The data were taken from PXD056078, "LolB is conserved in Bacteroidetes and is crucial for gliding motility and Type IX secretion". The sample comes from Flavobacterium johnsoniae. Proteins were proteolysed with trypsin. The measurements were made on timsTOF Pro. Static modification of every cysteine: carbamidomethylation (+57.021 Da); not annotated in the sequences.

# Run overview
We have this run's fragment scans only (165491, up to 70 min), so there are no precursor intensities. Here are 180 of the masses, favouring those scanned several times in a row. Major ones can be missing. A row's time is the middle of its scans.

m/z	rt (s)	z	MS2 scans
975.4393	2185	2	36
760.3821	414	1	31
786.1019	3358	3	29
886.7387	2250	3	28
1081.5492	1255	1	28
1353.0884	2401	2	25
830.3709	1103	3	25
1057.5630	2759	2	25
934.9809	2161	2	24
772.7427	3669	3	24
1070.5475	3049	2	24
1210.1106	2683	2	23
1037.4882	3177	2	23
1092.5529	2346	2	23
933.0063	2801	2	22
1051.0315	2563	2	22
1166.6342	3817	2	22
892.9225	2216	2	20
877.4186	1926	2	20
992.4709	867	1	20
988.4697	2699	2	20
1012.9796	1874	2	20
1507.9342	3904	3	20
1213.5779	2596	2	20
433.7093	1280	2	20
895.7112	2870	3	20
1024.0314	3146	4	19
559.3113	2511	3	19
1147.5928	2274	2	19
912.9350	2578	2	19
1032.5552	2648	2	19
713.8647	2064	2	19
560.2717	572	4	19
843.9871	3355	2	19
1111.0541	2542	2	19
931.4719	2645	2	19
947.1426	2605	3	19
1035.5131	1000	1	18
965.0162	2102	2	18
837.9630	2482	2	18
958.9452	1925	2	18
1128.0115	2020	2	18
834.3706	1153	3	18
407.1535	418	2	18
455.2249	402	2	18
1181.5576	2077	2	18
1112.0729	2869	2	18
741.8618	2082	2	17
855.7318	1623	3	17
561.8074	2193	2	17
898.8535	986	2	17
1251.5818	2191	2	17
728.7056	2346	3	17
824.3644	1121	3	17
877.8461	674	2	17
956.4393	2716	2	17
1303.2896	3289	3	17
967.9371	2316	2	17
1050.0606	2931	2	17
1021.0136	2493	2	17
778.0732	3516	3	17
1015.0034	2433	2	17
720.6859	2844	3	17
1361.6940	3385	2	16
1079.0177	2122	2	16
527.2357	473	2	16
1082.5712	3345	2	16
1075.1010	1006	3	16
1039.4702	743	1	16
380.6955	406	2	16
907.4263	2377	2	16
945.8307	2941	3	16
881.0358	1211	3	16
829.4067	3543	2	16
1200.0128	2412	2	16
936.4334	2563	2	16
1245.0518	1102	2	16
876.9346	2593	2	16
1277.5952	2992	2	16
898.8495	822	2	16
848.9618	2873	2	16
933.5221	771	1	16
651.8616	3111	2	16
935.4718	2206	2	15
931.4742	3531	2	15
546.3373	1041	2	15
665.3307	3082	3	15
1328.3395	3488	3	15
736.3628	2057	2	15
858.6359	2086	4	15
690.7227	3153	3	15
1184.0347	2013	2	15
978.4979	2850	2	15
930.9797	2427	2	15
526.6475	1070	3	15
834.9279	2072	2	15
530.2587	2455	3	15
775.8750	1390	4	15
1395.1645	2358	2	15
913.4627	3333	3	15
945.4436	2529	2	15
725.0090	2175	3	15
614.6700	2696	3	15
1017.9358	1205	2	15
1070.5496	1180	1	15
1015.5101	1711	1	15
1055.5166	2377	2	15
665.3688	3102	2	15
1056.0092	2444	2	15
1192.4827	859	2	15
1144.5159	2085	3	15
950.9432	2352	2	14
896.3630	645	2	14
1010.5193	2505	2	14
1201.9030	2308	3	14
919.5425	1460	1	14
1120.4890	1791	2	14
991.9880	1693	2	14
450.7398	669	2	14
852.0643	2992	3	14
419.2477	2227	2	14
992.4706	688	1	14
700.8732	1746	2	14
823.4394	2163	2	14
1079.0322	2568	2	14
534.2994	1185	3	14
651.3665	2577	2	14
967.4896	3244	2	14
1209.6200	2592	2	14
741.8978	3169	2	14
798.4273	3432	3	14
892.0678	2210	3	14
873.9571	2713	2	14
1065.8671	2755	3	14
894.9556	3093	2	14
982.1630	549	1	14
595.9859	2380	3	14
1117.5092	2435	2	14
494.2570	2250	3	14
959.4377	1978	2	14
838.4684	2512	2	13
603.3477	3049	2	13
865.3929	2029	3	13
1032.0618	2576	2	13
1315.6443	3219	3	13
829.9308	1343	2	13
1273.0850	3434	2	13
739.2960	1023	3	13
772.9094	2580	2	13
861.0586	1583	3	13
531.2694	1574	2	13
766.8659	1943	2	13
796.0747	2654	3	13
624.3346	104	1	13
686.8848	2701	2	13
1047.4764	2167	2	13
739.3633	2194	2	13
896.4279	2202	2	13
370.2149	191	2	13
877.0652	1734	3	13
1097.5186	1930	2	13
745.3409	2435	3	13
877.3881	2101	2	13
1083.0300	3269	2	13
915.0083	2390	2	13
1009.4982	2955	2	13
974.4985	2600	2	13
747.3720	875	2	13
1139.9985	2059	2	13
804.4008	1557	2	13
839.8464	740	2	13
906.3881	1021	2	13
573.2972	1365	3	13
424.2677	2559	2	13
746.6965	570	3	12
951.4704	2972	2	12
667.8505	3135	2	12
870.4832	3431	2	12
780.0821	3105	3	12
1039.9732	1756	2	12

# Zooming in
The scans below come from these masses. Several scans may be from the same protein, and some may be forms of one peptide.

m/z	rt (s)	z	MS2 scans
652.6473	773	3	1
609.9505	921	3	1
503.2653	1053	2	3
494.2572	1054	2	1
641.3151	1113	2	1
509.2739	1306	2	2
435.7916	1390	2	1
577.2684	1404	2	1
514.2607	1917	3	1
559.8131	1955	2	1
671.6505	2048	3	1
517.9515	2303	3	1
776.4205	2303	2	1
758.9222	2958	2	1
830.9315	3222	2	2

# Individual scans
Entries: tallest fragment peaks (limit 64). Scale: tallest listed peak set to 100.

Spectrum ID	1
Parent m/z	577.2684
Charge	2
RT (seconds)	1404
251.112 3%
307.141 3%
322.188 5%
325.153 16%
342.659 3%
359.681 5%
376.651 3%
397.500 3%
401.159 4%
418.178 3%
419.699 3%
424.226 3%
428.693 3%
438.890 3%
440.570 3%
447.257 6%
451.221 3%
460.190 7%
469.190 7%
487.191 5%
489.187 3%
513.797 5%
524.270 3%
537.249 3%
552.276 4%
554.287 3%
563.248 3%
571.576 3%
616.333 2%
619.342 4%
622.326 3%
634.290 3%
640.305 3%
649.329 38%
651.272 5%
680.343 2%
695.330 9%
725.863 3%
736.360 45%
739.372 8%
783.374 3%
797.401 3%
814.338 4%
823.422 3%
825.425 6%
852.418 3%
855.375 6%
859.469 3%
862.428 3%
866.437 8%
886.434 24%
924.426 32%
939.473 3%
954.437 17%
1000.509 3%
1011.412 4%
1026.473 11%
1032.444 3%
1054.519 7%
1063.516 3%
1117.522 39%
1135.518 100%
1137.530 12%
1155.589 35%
Fragment matches: 736.360 y6 | 649.329 y5 | 924.426 y8 | 322.188 y2 | 487.191 b5-H2O | 359.681 y6-H2O++ | 814.338 b8-H2O | 552.276 y4 | 451.221 y3 | 418.178 b4
Rank 1: QTGMSPTEFR, very strong, 99%
Source protein: Transcriptional regulator, AraC family (Fjoh_1732, A5FJ56)

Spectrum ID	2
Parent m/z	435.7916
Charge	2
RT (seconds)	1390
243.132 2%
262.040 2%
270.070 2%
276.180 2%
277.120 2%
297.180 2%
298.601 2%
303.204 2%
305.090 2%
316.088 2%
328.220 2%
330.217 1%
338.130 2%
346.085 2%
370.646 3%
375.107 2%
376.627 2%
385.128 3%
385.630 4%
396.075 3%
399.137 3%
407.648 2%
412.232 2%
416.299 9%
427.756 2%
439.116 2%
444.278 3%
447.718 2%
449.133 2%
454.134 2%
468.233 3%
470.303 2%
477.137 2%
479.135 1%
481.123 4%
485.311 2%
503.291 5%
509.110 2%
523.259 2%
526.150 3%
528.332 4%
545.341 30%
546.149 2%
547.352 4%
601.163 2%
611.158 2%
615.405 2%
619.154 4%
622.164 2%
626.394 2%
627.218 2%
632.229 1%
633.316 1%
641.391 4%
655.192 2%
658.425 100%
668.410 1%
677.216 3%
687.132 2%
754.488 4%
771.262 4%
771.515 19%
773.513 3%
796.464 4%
Fragment matches: 658.425 y5 | 545.341 y4 | 771.515 y6 | 416.299 y3 | 641.391 y5-NH3 | 754.488 y6-NH3 | 243.132 int LE
Rank 1: VILEIKR, moderate, 70%
Source protein: Transcriptional regulator, AraC family (Fjoh_1732, A5FJ56), if the peptide is right

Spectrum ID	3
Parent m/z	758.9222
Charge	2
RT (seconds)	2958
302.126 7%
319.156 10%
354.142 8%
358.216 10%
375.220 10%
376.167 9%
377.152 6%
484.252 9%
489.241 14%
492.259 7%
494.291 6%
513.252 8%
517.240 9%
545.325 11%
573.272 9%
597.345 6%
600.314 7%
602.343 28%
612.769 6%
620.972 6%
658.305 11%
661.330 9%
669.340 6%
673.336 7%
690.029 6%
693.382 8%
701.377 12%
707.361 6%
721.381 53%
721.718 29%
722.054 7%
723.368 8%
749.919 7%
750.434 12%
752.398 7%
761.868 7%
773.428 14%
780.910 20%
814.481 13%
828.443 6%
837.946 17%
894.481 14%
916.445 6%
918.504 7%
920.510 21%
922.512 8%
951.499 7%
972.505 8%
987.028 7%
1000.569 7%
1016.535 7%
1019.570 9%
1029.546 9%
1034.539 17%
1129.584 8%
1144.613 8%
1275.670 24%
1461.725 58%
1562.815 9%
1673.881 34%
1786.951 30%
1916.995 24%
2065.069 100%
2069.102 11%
Fragment matches: 1275.670 y11 | 920.510 y8 | 773.428 y7 | 545.325 y5 | 375.220 y3 | 1029.546 b9 | 484.252 b4 | 1144.613 y10-NH3 | 972.505 b8 | 693.382 y12-H2O++ | 749.919 prec-H2O++ | 597.345 b5
Rank 1: IQNQLFDLGIIDK, very strong, 99%
Source protein: ABC-type nitrate/sulfonate/bicarbonate transport system, substrate-binding protein (SAMN05444388_110151, A0A1M6TME9)

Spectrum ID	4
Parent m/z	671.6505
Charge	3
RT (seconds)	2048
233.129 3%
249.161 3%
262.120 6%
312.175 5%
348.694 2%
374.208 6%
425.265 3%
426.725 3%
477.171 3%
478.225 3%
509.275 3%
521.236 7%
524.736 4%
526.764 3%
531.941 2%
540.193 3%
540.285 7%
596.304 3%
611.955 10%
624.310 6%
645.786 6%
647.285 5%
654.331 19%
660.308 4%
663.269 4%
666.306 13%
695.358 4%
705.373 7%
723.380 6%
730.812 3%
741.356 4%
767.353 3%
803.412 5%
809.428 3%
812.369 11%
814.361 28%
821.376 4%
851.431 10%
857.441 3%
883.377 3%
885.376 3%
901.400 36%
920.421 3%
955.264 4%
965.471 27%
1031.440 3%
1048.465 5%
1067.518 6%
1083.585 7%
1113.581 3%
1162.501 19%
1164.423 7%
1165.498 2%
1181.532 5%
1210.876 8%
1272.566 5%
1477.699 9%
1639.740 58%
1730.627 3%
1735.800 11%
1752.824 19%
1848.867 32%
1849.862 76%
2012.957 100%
Fragment matches: 1849.862 y15 | 1639.740 y13 | 901.400 y7 | 814.361 y6 | 965.471 b8 | 1162.501 y9 | 1752.824 y14 | 654.331 y5 | 1735.800 y14-NH3 | 851.431 b7 | 540.285 y4 | 705.373 b6-H2O | 262.120 int NF | 624.310 b5 | 645.786 y10++ | 723.380 b6 | 374.208 b3 | 1048.465 y8 | 312.175 y2 | 1272.566 y10-H2O | 524.736 y8++ | 233.129 a2 | 425.265 y3 | 883.377 y7-H2O | 1031.440 y8-NH3
Rank 1: YPIYSVQNFSCNDIHR, very strong, 99%
Source protein: Transcriptional regulator, AraC family (Fjoh_1732, A5FJ56)

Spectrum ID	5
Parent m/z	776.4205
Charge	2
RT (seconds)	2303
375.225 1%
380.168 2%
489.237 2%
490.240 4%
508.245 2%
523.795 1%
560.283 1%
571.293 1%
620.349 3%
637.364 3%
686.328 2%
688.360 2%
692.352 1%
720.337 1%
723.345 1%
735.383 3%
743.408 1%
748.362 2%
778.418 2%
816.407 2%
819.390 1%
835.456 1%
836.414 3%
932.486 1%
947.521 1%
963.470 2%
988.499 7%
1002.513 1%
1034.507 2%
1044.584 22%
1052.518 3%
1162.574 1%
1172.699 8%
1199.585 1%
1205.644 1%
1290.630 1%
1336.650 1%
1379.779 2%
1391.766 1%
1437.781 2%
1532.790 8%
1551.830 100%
Fragment matches: 1551.830 prec | 1044.584 y9 | 1172.699 y10 | 490.240 b4-H2O | 637.364 y11++ | 620.349 y5 | 735.383 y6 | 380.168 b3 | 932.486 b8 | 947.521 y8
Rank 1: FMTKPLVDQGIFR, very strong, 99%
Source protein: ABC-type nitrate/sulfonate/bicarbonate transport system, substrate-binding protein (SAMN05444388_110151, A0A1M6TME9)
Probable second peptide in the scan: QFLQAFQSPEVEK/2 at m/z 775.90, with 375.225 y3 | 816.407 y7 | 963.470 y8 | 1034.507 y9 | 1162.574 y10

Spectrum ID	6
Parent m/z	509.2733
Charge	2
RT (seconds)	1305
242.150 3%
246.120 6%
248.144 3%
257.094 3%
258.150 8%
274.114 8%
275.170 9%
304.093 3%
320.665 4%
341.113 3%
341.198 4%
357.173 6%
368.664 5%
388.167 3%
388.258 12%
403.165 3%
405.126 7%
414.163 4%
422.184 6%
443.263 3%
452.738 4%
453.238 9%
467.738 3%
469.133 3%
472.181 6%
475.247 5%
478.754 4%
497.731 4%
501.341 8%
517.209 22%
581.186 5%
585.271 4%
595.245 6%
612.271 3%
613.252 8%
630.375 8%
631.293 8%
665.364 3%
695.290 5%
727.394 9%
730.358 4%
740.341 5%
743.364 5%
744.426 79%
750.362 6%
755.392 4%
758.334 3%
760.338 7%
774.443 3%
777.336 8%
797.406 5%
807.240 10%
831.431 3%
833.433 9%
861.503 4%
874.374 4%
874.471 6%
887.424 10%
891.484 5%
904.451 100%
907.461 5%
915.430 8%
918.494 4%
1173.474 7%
Fragment matches: 904.451 y7 | 744.426 y6 | 517.209 b4 | 388.258 y3 | 887.424 y7-NH3 | 275.170 y2 | 727.394 y6-NH3 | 630.375 y5 | 258.150 y2-NH3 | 501.341 y4 | 743.364 b6 | 452.738 y7++ | 388.167 b3 | 242.150 int LQ | 612.271 b5-H2O
Rank 1: ICNEILQK, very strong, 99%
Source protein: Transcriptional regulator, AraC family (Fjoh_1732, A5FJ56)

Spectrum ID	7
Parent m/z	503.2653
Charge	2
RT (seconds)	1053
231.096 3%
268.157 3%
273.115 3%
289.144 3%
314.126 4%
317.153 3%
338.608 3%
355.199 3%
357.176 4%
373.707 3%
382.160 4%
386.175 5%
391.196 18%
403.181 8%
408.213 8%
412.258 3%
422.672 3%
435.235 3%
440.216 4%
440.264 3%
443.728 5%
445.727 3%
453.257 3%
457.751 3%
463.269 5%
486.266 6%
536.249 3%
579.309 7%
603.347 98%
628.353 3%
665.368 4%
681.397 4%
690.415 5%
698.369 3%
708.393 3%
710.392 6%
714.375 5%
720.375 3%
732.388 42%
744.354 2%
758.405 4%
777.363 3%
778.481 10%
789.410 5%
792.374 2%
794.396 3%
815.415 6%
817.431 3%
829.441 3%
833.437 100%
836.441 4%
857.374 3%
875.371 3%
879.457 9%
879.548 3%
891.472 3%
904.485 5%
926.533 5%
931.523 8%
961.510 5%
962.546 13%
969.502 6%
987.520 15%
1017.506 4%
Fragment matches: 833.437 y7 | 603.347 y5 | 732.388 y6 | 391.196 y3 | 408.213 y7-H2O++ | 403.181 b4 | 815.415 y7-H2O | 486.266 y4-H2O | 443.728 y8-H2O++ | 904.485 y8 | 714.375 y6-H2O | 231.096 int TE | 698.369 b7-H2O | 273.115 y2-NH3
Rank 1: TATEVITDR, very strong, 99%
Source protein: Transcriptional regulator, AraC family (Fjoh_1732, A5FJ56)

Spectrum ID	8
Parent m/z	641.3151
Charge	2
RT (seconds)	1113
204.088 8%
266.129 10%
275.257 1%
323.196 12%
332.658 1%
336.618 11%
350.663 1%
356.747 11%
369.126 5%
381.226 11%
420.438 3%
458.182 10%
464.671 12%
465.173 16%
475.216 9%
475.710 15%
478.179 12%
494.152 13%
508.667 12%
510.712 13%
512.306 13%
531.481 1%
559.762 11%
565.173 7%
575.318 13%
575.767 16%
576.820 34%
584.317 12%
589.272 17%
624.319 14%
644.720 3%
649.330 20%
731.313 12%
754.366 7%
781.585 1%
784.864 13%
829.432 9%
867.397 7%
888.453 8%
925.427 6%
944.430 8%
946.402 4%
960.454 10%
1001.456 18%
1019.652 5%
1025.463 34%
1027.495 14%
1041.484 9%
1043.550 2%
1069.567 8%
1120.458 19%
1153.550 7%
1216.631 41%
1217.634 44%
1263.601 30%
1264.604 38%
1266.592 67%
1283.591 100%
Fragment matches: 1025.463 y9 | 649.330 y5 | 960.454 b9 | 867.397 y7 | 1153.550 y10
Rank 1: KQTGMSPTEFR, strong, 90%
Source protein: Transcriptional regulator, AraC family (Fjoh_1732, A5FJ56)

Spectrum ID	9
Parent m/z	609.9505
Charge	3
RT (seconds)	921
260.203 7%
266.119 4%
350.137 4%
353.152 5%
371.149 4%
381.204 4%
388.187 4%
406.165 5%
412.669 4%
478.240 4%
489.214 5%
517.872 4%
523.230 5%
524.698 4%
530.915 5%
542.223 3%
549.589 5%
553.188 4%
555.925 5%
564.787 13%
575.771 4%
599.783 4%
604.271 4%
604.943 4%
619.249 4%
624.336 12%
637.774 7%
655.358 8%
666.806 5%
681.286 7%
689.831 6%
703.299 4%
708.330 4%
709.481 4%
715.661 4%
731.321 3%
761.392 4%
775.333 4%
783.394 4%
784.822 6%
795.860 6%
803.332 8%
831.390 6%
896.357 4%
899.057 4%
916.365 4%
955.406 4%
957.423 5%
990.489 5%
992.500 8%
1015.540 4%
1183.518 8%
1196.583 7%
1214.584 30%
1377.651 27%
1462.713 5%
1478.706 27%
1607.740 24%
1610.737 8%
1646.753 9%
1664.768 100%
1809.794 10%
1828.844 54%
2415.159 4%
Fragment matches: 1664.768 y14 | 1214.584 y10 | 1478.706 y12 | 1377.651 y11 | 1607.740 y13 | 624.336 y5 | 1646.753 y14-H2O | 1196.583 y10-H2O | 784.822 b13++ | 795.860 y13-NH3++ | 990.489 y8 | 761.392 y6 | 350.137 b3 | 381.204 y6++ | 604.271 prec-NH3+++
Rank 1: YGETYSHQTHSYNIK, very strong, 99%
Source protein: Transcriptional regulator, AraC family (Fjoh_1732, A5FJ56)

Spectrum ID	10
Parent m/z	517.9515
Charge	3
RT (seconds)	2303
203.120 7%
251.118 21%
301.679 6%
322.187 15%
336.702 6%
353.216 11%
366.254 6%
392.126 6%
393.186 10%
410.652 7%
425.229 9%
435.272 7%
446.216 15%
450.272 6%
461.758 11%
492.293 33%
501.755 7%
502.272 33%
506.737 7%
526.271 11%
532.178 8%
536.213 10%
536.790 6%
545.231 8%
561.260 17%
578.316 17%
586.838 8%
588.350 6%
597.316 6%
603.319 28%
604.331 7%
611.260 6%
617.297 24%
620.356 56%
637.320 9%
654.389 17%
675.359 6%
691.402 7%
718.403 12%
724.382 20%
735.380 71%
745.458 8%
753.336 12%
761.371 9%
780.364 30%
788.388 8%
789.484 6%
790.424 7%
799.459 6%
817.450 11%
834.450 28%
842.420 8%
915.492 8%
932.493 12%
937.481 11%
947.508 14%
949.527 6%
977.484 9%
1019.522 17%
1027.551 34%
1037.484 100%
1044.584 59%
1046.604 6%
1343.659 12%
The same neutral mass as scan 5, at another charge and at about the same time. Shared peaks include that scan's b8, y5, y6 and y9.
Fragment matches: 735.380 y6 | 1044.584 y9 | 620.356 y5 | 1027.551 y9-NH3 | 492.293 y4 | 834.450 y7 | 603.319 y5-NH3 | 251.118 a2 | 322.187 y2 | 718.403 b6 | 932.493 b8 | 586.838 y10++ | 435.272 y3 | 799.459 b7-H2O
Rank 1: FMTKPLVDQGIFR, very strong, 99%
Source protein: ABC-type nitrate/sulfonate/bicarbonate transport system, substrate-binding protein (SAMN05444388_110151, A0A1M6TME9)

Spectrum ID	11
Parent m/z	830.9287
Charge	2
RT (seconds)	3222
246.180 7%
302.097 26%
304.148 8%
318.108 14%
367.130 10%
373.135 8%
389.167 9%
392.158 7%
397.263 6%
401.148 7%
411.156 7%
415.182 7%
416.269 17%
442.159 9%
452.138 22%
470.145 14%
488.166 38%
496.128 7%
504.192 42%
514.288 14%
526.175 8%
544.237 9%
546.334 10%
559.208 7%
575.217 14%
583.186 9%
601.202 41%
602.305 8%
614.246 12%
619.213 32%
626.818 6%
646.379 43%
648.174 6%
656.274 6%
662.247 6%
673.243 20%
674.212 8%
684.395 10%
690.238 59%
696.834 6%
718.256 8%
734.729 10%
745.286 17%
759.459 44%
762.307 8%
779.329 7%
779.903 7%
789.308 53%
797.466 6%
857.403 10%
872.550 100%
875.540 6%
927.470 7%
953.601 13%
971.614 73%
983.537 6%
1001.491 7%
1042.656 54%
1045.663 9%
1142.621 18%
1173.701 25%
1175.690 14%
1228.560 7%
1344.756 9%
Fragment matches: 872.550 y8 | 971.614 y9 | 690.238 b7 | 1042.656 y10 | 789.308 b8 | 759.459 y7 | 646.379 y6 | 601.202 b6-H2O | 488.166 b5 | 619.213 b6 | 302.097 b3 | 1173.701 y11 | 470.145 b5-H2O | 953.601 y9-H2O | 373.135 b4 | 246.180 y2 | 662.247 a7
Rank 1: DGEADMAVILTEGIVK, very strong, 99%
Source protein: ABC-type nitrate/sulfonate/bicarbonate transport system, substrate-binding protein (SAMN05444388_110151, A0A1M6TME9)

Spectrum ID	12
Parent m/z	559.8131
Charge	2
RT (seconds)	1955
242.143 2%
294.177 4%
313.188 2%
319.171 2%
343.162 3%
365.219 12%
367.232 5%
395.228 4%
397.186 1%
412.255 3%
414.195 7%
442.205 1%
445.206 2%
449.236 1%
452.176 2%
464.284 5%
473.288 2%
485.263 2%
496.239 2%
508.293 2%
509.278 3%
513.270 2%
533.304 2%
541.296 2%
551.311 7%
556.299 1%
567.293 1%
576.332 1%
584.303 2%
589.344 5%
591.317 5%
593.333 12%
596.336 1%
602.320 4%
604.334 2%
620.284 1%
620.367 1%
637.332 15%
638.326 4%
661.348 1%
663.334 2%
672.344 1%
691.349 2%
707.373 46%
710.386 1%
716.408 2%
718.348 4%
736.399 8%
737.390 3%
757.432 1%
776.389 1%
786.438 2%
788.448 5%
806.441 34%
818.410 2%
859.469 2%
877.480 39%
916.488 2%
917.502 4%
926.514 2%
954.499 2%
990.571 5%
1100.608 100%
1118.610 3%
Fragment matches: 707.373 y6 | 877.480 y8 | 806.441 y7 | 637.332 b6-H2O | 365.219 y3 | 593.333 y5 | 736.399 b7-H2O | 464.284 y4 | 990.571 y9 | 395.228 b4-NH3 | 294.177 y2 | 737.390 b7-NH3 | 509.278 b5-NH3 | 343.162 int VNE | 412.255 b4 | 859.469 y8-H2O | 508.293 b5-H2O | 954.499 b9-H2O | 313.188 b3
Rank 1: QLAVNEVAFK, very strong, 99%
Source protein: Transcriptional regulator, AraC family (Fjoh_1732, A5FJ56)

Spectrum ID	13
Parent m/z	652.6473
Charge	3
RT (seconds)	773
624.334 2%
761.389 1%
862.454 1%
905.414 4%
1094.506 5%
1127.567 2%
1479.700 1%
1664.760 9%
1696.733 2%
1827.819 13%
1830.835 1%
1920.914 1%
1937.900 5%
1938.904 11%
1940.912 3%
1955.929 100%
Compared with scan 9, the neutral mass is about 128.09 Da heavier. Recurring here: scan 9's y5, y6 and y14.
Fragment matches: 1955.929 prec | 1827.819 y15 | 1664.760 y14 | 1094.506 b9 | 905.414 b15++ | 624.334 y5 | 1127.567 y9 | 1696.733 b14 | 761.389 y6 | 862.454 y7
Rank 1: KYGETYSHQTHSYNIK, very strong, 99%
Source protein: Transcriptional regulator, AraC family (Fjoh_1732, A5FJ56)

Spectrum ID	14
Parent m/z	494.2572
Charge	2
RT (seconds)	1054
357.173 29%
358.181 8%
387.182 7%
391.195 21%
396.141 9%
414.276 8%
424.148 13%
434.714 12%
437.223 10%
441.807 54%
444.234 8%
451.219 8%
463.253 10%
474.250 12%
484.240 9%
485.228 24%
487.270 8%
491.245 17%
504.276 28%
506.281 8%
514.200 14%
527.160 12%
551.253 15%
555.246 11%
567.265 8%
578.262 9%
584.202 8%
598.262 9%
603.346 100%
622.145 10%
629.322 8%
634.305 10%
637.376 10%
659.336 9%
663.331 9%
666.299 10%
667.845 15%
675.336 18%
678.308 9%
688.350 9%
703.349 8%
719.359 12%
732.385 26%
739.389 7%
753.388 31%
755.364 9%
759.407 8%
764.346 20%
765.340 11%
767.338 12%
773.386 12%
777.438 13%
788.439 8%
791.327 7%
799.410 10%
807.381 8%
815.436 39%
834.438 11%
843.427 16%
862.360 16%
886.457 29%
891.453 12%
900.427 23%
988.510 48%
Relative to scan 7, the neutral mass is about 18.02 Da lighter. Recurring here: that scan's y3, y5 and y6. Shifted by that mass: scan 7's y7 to 815.436, y8 to 886.457.
Fragment matches: 603.346 y5 | 815.436 y7 | 886.457 y8 | 504.276 y4 | 732.385 y6 | 391.195 y3 | 484.240 b5 | 358.181 y6-NH3++
Rank 1: TAT[Dehydrated]EVITDR, strong, 90%
Source protein: Transcriptional regulator, AraC family (Fjoh_1732, A5FJ56)

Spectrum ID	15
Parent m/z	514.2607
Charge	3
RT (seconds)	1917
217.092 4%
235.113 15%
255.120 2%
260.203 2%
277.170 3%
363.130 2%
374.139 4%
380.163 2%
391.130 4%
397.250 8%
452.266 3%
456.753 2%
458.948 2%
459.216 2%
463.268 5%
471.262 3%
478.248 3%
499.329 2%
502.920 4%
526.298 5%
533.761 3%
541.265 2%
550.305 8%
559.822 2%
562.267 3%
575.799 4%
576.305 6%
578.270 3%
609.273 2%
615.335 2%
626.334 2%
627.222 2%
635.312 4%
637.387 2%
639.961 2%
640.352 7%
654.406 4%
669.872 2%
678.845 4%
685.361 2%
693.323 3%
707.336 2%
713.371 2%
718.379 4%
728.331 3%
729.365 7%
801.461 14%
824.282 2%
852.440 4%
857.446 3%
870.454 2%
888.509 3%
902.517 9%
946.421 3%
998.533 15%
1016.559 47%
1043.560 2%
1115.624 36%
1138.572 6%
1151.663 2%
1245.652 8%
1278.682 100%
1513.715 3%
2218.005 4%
Fragment matches: 1278.682 y10 | 1016.559 y8 | 1115.624 y9 | 998.533 y8-H2O | 801.461 y6 | 902.517 y7 | 397.250 y3 | 526.298 y4 | 654.406 y5 | 713.371 y11++
Rank 1: DFYVNTFKEHLK, strong, 90%
Source protein: Transcriptional regulator, AraC family (Fjoh_1732, A5FJ56)

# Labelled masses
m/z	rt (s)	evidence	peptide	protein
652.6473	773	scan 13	KYGETYSHQTHSYNIK	Transcriptional regulator, AraC family (A5FJ56)
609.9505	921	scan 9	YGETYSHQTHSYNIK	Transcriptional regulator, AraC family (A5FJ56)
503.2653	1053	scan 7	TATEVITDR	Transcriptional regulator, AraC family (A5FJ56)
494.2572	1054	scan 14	TAT[Dehydrated]EVITDR	Transcriptional regulator, AraC family (A5FJ56)
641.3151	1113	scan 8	KQTGMSPTEFR	Transcriptional regulator, AraC family (A5FJ56)
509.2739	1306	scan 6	ICNEILQK	Transcriptional regulator, AraC family (A5FJ56)
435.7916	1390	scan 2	VILEIKR (uncertain)	Transcriptional regulator, AraC family (A5FJ56), if the peptide is right
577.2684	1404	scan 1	QTGMSPTEFR	Transcriptional regulator, AraC family (A5FJ56)
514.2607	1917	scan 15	DFYVNTFKEHLK	Transcriptional regulator, AraC family (A5FJ56)
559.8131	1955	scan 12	QLAVNEVAFK	Transcriptional regulator, AraC family (A5FJ56)
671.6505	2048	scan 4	YPIYSVQNFSCNDIHR	Transcriptional regulator, AraC family (A5FJ56)
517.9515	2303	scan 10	FMTKPLVDQGIFR	ABC-type nitrate/sulfonate/bicarbonate transport system, substrate-binding protein (A0A1M6TME9)
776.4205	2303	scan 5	FMTKPLVDQGIFR	ABC-type nitrate/sulfonate/bicarbonate transport system, substrate-binding protein (A0A1M6TME9)
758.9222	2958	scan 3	IQNQLFDLGIIDK	ABC-type nitrate/sulfonate/bicarbonate transport system, substrate-binding protein (A0A1M6TME9)
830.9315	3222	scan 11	DGEADMAVILTEGIVK	ABC-type nitrate/sulfonate/bicarbonate transport system, substrate-binding protein (A0A1M6TME9)

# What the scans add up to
- Scans 1, 4, 6, 7, 8, 9, 12, 13, 14 and 15: 9 peptides of Transcriptional regulator, AraC family (Fjoh_1732, A5FJ56). These scans cover residues 4-31, 170-185, 220-236, 249-258 and 273-283 of its 286 residues. Scan 2 may belong here too.
- Scans 3, 5, 10 and 11: 3 peptides of ABC-type nitrate/sulfonate/bicarbonate transport system, substrate-binding protein (SAMN05444388_110151, A0A1M6TME9). These scans cover residues 51-66, 163-175 and 260-272 of its 283 residues.